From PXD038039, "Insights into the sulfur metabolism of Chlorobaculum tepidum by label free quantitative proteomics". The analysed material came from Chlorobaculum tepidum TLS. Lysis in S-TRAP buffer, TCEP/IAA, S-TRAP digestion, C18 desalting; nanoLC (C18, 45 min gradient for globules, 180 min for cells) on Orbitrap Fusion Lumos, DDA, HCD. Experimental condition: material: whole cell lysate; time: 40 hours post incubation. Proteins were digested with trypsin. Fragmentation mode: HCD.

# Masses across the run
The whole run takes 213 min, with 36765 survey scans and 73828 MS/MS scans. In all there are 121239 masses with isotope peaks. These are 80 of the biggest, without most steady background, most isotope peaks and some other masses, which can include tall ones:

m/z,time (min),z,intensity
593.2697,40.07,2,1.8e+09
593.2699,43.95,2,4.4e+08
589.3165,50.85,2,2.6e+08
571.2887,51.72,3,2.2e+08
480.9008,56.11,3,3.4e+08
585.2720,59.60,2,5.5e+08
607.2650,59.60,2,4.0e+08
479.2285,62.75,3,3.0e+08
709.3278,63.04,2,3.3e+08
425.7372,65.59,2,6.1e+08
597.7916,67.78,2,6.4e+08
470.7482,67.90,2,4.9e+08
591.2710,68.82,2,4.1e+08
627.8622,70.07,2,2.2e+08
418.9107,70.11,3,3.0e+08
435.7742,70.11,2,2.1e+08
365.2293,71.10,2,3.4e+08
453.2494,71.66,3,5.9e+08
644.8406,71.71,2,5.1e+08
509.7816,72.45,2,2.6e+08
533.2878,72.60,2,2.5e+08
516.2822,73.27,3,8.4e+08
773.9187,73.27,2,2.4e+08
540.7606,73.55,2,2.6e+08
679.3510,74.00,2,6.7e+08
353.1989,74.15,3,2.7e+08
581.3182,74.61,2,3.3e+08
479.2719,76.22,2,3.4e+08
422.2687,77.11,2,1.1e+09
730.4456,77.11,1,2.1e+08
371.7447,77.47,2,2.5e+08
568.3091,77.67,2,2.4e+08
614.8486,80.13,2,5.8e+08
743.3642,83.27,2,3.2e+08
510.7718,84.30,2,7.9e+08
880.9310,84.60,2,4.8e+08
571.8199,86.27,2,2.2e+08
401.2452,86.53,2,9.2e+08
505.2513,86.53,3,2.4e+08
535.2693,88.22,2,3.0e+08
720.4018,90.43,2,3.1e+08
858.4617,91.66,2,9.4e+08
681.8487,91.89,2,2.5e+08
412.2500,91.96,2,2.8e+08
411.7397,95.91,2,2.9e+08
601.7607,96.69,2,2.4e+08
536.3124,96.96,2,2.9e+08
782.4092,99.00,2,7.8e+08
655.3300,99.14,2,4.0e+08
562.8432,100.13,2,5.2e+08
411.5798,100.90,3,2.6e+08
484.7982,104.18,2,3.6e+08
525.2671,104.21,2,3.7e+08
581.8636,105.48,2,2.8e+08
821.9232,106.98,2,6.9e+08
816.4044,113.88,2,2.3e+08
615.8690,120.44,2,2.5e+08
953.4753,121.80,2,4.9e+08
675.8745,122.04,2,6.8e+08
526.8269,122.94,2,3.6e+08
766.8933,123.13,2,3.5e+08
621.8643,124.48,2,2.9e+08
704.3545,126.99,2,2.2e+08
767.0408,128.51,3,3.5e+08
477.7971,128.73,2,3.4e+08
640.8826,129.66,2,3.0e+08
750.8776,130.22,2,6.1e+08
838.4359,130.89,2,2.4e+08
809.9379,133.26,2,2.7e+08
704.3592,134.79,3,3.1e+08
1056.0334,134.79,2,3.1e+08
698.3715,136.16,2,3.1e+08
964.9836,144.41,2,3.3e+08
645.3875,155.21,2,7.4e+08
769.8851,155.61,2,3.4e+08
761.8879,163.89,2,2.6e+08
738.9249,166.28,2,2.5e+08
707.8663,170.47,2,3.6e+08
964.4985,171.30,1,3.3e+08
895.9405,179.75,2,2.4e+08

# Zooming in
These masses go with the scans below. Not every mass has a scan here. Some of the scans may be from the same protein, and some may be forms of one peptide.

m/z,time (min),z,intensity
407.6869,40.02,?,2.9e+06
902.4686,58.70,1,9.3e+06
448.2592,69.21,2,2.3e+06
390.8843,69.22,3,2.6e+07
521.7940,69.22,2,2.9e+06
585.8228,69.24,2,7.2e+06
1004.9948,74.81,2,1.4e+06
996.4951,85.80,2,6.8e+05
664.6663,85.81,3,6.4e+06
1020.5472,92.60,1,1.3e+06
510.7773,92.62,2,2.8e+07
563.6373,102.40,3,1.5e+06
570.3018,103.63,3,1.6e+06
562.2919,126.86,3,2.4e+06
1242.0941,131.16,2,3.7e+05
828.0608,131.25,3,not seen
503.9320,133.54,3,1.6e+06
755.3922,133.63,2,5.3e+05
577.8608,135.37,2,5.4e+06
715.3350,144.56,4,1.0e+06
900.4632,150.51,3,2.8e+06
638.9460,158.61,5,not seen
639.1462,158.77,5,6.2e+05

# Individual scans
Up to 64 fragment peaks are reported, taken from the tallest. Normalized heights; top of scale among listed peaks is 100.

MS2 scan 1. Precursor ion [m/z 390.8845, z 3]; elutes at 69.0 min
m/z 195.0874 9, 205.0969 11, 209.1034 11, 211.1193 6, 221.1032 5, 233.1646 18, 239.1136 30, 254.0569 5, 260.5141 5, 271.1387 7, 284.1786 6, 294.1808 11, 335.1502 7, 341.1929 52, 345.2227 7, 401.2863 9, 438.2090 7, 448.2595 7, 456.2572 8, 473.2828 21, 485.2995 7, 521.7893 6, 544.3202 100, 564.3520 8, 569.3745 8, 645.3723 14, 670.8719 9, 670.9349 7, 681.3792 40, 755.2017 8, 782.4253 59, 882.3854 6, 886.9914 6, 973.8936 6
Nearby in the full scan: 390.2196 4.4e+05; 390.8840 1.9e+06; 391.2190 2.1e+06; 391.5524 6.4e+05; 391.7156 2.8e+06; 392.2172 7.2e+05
Explained peaks:
  205.10 internal GF
  209.10 internal HA
  211.12 internal TH-CO
  221.10 internal TH-H2O
  239.11 internal TH
  271.14 internal AQA
  341.19 y6²⁺
  345.22 y3
  438.21 internal THAQ
  448.26 y8²⁺
  456.26 y4-NH3
  473.28 y4
  521.79 y9²⁺
  544.32 y5
  681.38 y6
  782.43 y7
Putative peptide: AGFITHAQAVR
Probability correct: 0.99

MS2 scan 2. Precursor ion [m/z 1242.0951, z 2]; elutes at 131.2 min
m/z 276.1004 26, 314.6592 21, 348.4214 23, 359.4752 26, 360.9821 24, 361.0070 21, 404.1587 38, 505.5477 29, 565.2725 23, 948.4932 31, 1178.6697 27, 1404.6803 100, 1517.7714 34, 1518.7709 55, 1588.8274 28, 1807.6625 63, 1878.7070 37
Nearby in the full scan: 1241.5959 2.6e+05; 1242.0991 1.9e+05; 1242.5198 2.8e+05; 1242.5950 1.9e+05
Explained peaks:
  276.10 b2
  404.16 b3
  565.27 y4
  948.49 y8
  1404.68 y13
  1517.77 y14
  1518.77 y14 iso1
  1588.83 y15
Putative peptide: M[Oxidation]QQYAQQAIGEQAAALQAQFDR at M+1
Probability correct: 0.90

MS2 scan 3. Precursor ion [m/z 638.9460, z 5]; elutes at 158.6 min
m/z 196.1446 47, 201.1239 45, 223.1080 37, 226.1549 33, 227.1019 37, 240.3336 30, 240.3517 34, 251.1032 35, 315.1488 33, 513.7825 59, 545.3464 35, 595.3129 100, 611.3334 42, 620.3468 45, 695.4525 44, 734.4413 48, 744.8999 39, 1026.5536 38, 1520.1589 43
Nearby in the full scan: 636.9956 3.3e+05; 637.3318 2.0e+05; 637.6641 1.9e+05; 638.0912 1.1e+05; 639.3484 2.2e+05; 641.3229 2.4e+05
Explained peaks:
  513.78 y9²⁺
  595.31 y10²⁺
  611.33 internal PELASL
  695.45 y6
  744.90 y13²⁺
  1026.55 y9
Putative peptide: GLPSVQELENPKPELASLVYSEDGKLLHK
Probability correct: 0.60

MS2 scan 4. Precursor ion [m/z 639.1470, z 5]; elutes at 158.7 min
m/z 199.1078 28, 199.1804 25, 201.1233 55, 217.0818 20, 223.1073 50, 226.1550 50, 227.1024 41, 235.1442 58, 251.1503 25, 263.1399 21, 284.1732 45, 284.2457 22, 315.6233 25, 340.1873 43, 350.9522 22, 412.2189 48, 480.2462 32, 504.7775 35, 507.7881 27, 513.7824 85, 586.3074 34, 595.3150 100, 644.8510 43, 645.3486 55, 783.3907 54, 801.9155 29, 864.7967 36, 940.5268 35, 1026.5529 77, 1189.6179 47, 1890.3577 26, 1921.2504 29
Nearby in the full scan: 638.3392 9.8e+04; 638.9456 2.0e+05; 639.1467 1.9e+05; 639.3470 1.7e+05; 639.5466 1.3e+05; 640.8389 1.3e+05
Explained peaks:
  284.17 y2
  340.19 internal PEL
  412.22 internal PSVQ
  504.78 y9-H2O²⁺
  513.78 y9²⁺
  586.31 y10-H2O²⁺
  595.32 y10²⁺
  644.85 y11²⁺
  645.35 y11²⁺ iso1
  1026.55 y9
  1189.62 y10
Putative peptide: GLPSVQELENPKPELASLVYSEDGKLLHK at M+1
Probability correct: 0.60

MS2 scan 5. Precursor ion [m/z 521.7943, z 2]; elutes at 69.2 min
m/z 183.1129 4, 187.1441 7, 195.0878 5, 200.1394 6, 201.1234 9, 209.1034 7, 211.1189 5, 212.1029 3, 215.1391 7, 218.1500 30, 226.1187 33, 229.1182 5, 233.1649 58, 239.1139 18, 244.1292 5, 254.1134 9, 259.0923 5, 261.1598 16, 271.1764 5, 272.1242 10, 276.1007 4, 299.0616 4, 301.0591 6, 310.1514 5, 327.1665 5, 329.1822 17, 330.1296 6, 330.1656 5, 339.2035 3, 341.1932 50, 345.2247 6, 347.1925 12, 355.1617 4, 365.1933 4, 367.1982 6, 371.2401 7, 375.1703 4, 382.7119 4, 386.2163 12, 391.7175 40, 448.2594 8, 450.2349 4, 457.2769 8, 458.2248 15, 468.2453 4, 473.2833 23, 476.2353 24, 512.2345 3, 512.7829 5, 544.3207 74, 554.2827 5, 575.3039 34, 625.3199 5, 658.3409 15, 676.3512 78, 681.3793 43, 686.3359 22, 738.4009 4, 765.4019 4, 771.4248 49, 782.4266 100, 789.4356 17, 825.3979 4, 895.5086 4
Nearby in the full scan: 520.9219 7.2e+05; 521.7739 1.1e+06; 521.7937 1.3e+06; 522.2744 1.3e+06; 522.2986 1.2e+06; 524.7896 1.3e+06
Against scan 1, the neutral mass is about 128.06 Da lighter. The two peak together, so the shorter may have broken off the longer in the ion source. Shared peaks include scan 1's y3, y4, y5, y6, y6²⁺, y7 and y8²⁺.
Explained peaks:
  187.14 internal IT-CO
  209.10 internal HA
  211.12 internal TH-CO
  215.14 internal IT
  233.16 a2
  239.11 internal TH
  261.16 b2
  310.15 internal THA
  341.19 y6²⁺
  345.22 y3
  382.71 y7-H2O²⁺
  391.72 y7²⁺
  448.26 y8²⁺
  473.28 y4
  512.78 prec-H2O²⁺
  544.32 y5
  681.38 y6
  765.40 y7-NH3
  782.43 y7
  895.51 y8
Putative peptide: FITHAQAVR
Probability correct: 0.99

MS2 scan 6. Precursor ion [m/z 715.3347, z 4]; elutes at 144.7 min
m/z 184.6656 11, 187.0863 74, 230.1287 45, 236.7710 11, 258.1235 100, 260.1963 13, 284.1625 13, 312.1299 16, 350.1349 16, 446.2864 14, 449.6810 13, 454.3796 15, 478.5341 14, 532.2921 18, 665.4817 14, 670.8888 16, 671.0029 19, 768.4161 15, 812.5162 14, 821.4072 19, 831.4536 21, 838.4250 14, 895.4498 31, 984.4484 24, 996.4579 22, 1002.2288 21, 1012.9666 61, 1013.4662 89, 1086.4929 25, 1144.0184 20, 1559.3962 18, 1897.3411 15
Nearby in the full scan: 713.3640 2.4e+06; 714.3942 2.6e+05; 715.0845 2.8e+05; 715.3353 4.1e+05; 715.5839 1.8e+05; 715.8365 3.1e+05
Explained peaks:
  230.13 a2
  258.12 b2
  532.29 y4
  768.42 y6
  984.45 y15²⁺
  1012.97 y16²⁺
  1013.47 y8-NH3
  1086.49 y17²⁺
Putative peptide: AWVGGTNFGPDDYRYQFDHVWQAK at M+1
Probability correct: 0.90

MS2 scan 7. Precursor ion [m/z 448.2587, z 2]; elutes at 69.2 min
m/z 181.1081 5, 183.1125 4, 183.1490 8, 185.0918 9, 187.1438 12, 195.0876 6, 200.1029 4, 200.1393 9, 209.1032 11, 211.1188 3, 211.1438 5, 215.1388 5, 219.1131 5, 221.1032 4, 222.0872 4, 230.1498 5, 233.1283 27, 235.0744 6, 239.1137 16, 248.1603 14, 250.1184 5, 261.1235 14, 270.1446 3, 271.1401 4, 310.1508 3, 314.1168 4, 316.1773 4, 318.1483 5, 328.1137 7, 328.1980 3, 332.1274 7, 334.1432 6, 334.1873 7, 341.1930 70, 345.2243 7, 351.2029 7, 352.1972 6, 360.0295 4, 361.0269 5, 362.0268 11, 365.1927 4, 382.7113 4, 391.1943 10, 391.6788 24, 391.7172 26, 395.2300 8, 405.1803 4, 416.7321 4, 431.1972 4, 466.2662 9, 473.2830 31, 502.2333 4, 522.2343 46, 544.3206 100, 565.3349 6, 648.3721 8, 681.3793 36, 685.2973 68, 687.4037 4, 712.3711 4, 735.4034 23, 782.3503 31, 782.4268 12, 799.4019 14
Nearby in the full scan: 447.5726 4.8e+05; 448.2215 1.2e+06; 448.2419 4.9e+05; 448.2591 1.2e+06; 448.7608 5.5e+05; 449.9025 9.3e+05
Compared with scan 5, this peptide measures about 147.07 Da lighter. The two peak together, so the shorter may have broken off the longer in the ion source. Shared peaks include that scan's y3, y4, y5, y6, y6²⁺, y7 and y7²⁺.
Explained peaks:
  187.14 a2
  215.14 b2
  271.14 internal AQA
  310.15 internal THA
  328.20 y3-NH3
  334.19 b3-H2O
  341.19 y6²⁺
  345.22 y3
  352.20 b3
  382.71 y7-H2O²⁺
  391.72 y7²⁺
  473.28 y4
  544.32 y5
  681.38 y6
  782.43 y7
Putative peptide: ITHAQAVR
Probability correct: 0.99

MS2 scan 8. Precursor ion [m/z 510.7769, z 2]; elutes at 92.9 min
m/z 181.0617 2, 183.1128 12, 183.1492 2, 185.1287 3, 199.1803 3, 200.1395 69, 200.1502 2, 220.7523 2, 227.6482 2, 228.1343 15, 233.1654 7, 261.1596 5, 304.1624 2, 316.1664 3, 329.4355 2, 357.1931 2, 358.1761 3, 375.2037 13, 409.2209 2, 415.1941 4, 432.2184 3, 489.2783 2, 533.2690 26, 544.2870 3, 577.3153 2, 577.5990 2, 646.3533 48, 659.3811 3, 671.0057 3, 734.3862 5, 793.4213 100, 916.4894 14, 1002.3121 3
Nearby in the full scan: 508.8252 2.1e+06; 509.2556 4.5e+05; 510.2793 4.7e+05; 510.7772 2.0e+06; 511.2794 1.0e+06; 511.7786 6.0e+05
Explained peaks:
  200.14 a2
  228.13 b2
  233.17 internal LF-CO
  261.16 internal LF
  304.16 y2
  357.19 b3-H2O
  358.18 b3-NH3
  375.20 b3
  415.19 y3-NH3
  432.22 y3
  533.27 y4
  646.35 y5
  793.42 y6
Putative peptide: NLFLTQER
Probability correct: 0.99

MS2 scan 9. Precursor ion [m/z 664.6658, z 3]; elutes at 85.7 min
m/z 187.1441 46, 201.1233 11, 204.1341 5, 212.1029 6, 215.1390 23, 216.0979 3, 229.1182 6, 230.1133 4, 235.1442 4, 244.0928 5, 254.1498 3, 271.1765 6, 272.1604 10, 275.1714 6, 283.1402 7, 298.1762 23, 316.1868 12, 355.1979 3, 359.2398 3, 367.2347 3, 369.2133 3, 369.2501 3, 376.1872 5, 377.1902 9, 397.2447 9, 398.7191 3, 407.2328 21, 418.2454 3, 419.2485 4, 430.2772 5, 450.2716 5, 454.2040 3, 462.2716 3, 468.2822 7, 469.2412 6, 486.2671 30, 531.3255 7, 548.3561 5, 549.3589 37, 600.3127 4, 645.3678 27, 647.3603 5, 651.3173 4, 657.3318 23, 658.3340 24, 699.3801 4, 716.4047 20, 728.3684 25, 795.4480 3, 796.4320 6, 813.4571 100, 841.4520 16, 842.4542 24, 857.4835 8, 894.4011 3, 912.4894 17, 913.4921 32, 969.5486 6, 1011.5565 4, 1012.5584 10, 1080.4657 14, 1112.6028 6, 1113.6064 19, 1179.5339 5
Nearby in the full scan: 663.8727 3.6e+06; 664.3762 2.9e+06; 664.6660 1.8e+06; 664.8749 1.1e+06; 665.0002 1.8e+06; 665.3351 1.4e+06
Explained peaks:
  254.15 internal GVP
  283.14 internal PAN
  359.24 y3
  398.72 y8-NH3²⁺
  407.23 y8²⁺
  430.28 y4
  531.33 y5
  645.37 y6
  651.32 b5
  699.38 y7-NH3
  716.40 y7
  795.45 y8-H2O
  796.43 y8-NH3
  813.46 y8
  894.40 b7
  969.55 y10
  1080.47 b9
  1179.53 b10
Putative peptide: YKEMVNEEGVPANTALAR
Probability correct: 0.99
Probably mixed in: TITVALAGNPNAGK [z=2] - y2 204.13, b2 215.14, y3 275.17, b3 316.19, y5 486.27, y6 600.31, y7 657.33, y8 728.37, y9 841.45, y10 912.49, y11 1011.56, y12 1112.60

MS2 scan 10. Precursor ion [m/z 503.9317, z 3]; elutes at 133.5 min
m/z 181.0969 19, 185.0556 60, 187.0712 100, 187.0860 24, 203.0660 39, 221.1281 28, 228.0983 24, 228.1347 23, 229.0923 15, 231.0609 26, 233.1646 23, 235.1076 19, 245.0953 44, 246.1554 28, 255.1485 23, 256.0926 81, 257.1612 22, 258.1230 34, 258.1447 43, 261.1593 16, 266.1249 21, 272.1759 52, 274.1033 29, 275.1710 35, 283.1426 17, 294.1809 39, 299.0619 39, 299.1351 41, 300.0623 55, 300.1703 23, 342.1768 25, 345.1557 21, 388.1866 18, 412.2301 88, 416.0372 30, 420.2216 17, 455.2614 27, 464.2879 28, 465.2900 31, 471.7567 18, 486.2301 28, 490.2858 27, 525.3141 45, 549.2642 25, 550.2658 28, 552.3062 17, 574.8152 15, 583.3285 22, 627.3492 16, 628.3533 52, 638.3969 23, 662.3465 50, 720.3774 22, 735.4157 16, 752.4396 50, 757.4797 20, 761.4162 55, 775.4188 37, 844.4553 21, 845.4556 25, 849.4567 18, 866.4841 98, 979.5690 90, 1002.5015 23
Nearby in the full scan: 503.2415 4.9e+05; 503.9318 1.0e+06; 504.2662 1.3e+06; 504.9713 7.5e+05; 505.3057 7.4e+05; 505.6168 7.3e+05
Explained peaks:
  187.07 b2
  256.09 b3-H2O
  257.16 y2-H2O
  258.14 y2-NH3
  274.10 b3
  275.17 y2
  342.18 internal LNN
  345.16 internal SAW
  412.23 y3
  455.26 internal LNNL
  490.29 y8²⁺
  525.31 y4
  574.82 y9-NH3²⁺
  583.33 y9²⁺
  638.40 y5
  735.42 y6-NH3
  752.44 y6
  849.46 y7-NH3
  866.48 y7
  979.57 y8
Putative peptide: ADSAWLNNLLHQK
Probability correct: 0.99

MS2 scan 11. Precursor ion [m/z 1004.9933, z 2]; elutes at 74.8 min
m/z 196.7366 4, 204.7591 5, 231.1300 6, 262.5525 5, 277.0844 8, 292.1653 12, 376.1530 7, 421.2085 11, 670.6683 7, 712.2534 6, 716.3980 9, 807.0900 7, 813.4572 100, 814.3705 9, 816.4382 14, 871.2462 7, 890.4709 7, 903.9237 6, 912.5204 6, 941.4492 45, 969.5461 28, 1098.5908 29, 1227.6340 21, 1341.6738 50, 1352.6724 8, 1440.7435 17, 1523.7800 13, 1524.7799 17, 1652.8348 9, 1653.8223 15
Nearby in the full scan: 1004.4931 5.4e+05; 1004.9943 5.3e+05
Explained peaks:
  277.08 internal EM[Oxidation]
  292.17 b2
  376.15 internal EM[Oxidation]V
  421.21 b3
  716.40 y7
  813.46 y8
  912.52 y9
  969.55 y10
  1098.59 y11
  1227.63 y12
  1341.67 y13
  1440.74 y14
  1523.78 y15-CH4SO
  1524.78 y15-CH4SO iso1
Putative peptide: YKEM[Oxidation]VNEEGVPANTALAR at M+1
Probability correct: 0.99

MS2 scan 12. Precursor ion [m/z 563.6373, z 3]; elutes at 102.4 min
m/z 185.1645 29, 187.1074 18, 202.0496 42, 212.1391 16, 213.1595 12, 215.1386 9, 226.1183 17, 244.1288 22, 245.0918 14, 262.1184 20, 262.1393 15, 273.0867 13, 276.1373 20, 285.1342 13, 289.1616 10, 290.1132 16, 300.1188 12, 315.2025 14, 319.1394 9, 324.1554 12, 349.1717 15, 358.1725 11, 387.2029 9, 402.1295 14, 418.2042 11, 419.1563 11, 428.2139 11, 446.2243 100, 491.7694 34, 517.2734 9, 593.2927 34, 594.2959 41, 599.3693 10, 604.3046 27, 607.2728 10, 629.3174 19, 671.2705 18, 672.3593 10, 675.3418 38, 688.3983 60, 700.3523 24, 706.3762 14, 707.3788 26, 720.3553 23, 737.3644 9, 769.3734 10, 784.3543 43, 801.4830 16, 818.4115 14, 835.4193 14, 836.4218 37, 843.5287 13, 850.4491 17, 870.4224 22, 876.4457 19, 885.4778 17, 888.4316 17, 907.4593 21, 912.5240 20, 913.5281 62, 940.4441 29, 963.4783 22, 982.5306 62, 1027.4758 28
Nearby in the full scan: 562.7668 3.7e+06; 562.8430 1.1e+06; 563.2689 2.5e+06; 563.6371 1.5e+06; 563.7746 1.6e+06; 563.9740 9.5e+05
Explained peaks:
  629.32 b5
  672.36 a6
  688.40 y6
  700.35 b6
  707.38 y13-H2O²⁺
  769.37 b7-H2O
  801.48 y7
  870.42 b8-H2O
  888.43 b8
Putative peptide: TRWQGASTITQQLAK
Probability correct: 0.90
Probably mixed in: VSGVLDDFM[Oxidation]K [z=2] - b2 187.11, b3 244.13, y5 671.27, y6 784.35, y8 940.44, y9 1027.48

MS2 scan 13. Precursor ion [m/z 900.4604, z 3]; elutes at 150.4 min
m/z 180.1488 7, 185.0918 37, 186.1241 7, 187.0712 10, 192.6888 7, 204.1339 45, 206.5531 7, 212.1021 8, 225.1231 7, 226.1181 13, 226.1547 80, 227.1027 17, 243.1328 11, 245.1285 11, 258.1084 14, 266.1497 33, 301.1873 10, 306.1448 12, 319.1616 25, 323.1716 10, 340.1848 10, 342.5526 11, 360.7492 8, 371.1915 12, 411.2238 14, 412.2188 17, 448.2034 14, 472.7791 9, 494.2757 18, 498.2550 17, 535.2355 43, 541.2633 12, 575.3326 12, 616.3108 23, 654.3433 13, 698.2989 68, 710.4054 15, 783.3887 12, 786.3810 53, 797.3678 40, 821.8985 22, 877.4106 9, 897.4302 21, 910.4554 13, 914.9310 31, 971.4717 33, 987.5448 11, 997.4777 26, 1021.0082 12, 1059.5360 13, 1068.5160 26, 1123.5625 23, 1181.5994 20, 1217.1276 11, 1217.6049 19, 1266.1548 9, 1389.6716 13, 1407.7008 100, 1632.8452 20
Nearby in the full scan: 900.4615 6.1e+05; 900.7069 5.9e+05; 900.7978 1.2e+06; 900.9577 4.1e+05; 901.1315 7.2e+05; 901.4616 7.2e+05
Explained peaks:
  186.12 y2-H2O
  204.13 y2
  319.16 y3
  340.18 internal PEL
  371.19 internal QEL
  411.22 internal PELA
  412.22 internal PSVQ
  448.20 y4
  498.26 internal PELAS
  535.24 y5
  541.26 internal PSVQE
  654.34 internal PSVQEL
  698.30 y6
  797.37 y7
  910.46 y8
  997.48 y9
  1059.54 y19²⁺
  1068.52 y10
  1123.56 y20²⁺
  1181.60 y11
  1407.70 y13
  1632.85 y15
Putative peptide: GLPSVQELENPKPELASLVYSEDGK
Probability correct: 0.99

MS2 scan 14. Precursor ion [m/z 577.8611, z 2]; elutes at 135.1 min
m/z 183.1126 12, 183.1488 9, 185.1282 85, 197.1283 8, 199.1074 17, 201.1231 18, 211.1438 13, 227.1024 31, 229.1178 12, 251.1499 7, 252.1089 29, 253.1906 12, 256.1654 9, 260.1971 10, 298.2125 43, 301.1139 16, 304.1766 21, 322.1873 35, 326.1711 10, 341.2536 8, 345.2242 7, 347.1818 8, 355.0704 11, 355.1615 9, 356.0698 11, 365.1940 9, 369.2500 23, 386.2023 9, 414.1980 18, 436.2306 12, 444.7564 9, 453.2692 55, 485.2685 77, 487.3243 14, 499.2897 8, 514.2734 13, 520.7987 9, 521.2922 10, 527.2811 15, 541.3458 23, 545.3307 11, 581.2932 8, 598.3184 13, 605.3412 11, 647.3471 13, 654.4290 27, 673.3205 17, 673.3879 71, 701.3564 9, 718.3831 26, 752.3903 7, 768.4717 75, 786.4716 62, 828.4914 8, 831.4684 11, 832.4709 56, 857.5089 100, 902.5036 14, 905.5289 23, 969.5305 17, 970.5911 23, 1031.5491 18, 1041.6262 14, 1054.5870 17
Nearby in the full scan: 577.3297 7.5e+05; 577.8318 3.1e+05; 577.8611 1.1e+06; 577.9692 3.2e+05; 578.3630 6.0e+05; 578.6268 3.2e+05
Explained peaks:
  185.13 b2
  256.17 internal AIA
  260.20 y2
  298.21 b3
  301.11 internal GEN
  341.25 a4
  369.25 b4
  414.20 internal LGEN
  487.32 y4
  673.39 y6
  786.47 y7
  857.51 y8
  970.59 y9
  1041.63 y10
Putative peptide: LAIALGENIIK
Probability correct: 0.99
Probably mixed in: LDPEVFEAIANETKR [z=3] - b2 229.12, b3 326.17, y5 647.35, y6 718.38, y7 831.47, y8 902.50, y9 1031.55

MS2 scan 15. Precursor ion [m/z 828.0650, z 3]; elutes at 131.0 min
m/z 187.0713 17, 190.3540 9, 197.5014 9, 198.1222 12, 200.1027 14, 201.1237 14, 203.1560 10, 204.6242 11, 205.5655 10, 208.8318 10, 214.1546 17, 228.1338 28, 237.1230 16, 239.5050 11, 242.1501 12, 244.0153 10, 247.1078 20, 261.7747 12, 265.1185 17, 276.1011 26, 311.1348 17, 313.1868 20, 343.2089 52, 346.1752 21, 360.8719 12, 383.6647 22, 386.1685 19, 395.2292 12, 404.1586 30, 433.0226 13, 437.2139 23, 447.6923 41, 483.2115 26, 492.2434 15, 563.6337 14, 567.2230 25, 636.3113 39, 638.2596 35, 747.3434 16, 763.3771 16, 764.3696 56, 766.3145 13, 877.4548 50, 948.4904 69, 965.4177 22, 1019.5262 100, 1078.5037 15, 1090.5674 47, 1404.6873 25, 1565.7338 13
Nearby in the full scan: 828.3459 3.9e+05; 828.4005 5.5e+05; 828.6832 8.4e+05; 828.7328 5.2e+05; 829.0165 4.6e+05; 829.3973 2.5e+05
Explained peaks:
  187.07 internal GE
  200.10 internal AQ
  214.15 internal LQ-CO
  242.15 internal LQ
  276.10 b2
  313.19 internal QAI
  386.17 internal GEQA
  404.16 b3
  437.21 y3
  567.22 b4
  636.31 y5
  638.26 b5
  747.34 y6-NH3
  764.37 y6
  766.31 b6
  877.45 y7
  948.49 y8
  965.42 b8
  1019.53 y9
  1078.50 b9
  1090.57 y10
  1404.69 y13
Putative peptide: M[Oxidation]QQYAQQAIGEQAAALQAQFDR
Probability correct: 0.99

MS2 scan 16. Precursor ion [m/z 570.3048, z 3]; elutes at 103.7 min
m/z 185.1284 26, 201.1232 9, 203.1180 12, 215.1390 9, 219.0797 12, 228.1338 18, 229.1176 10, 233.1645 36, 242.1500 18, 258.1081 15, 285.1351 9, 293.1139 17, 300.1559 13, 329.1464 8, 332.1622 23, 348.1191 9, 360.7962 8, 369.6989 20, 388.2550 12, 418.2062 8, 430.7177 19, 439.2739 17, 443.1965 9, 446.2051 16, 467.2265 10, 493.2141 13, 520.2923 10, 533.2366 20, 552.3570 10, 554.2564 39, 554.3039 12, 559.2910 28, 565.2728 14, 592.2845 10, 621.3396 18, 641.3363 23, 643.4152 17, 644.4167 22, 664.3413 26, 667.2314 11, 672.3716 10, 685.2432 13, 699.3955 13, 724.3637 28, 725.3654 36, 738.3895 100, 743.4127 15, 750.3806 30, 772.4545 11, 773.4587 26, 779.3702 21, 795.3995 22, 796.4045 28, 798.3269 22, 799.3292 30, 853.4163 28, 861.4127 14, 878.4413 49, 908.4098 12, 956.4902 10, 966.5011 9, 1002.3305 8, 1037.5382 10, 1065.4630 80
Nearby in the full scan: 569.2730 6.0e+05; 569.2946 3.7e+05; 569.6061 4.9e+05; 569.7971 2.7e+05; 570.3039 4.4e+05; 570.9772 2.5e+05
Explained peaks:
  228.13 b2
  300.16 internal ALD
  332.16 internal M[Oxidation]AL
  369.70 y7²⁺
  418.21 y8-H2O²⁺
  446.21 b4
  493.21 internal PSNGH
  554.30 y5
  559.29 b5
  592.28 internal PSNGHV
  641.34 y6
  672.37 b6
  738.39 y7
  743.41 b7
  853.42 y8
  966.50 y9
  1037.54 y10
Putative peptide: VQM[Oxidation]ALIALDPSNGHVK
Probability correct: 0.99
Probably mixed in: ESHDSELLAGISYER [z=3] - y3 467.23, y4 554.26, b6 685.24, y6 724.36, y7 795.40, b7 798.33

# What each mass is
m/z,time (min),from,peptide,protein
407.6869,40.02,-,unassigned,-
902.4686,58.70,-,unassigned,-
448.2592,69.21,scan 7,ITHAQAVR,ponA
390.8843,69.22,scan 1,AGFITHAQAVR,ponA
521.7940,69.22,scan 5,FITHAQAVR,ponA
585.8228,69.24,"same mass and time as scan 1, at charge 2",AGFITHAQAVR,ponA
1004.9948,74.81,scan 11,YKEM[Oxidation]VNEEGVPANTALAR at M+1,ponA
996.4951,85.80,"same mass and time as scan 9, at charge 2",YKEMVNEEGVPANTALAR,ponA
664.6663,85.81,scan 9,YKEMVNEEGVPANTALAR,ponA
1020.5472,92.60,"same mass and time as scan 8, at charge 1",NLFLTQER,ponA
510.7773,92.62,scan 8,NLFLTQER,ponA
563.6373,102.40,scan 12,TRWQGASTITQQLAK,ponA
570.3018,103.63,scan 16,VQM[Oxidation]ALIALDPSNGHVK,ponA
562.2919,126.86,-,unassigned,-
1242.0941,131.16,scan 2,M[Oxidation]QQYAQQAIGEQAAALQAQFDR at M+1,ponA
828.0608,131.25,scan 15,M[Oxidation]QQYAQQAIGEQAAALQAQFDR,ponA
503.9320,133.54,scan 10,ADSAWLNNLLHQK,ponA
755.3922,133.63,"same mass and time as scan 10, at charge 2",ADSAWLNNLLHQK,ponA
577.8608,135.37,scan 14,LAIALGENIIK,ponA
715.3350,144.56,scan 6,AWVGGTNFGPDDYRYQFDHVWQAK at M+1,ponA
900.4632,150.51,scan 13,GLPSVQELENPKPELASLVYSEDGK,ponA
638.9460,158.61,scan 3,GLPSVQELENPKPELASLVYSEDGKLLHK (uncertain),"ponA, if the peptide is right"
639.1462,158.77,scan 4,GLPSVQELENPKPELASLVYSEDGKLLHK at M+1 (uncertain),"ponA, if the peptide is right"

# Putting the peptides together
- Scans 1, 2, 5, 6, 7, 8, 9, 10, 11, 12, 13, 14, 15 and 16: 12 peptides of Penicillin-binding protein 1 (ponA, Q8KFZ4). These scans cover residues 31-55, 100-110, 113-135, 232-242, 298-319, 338-355, 358-370 and 373-412 of its 763 residues. Scans 3 and 4 may belong here too.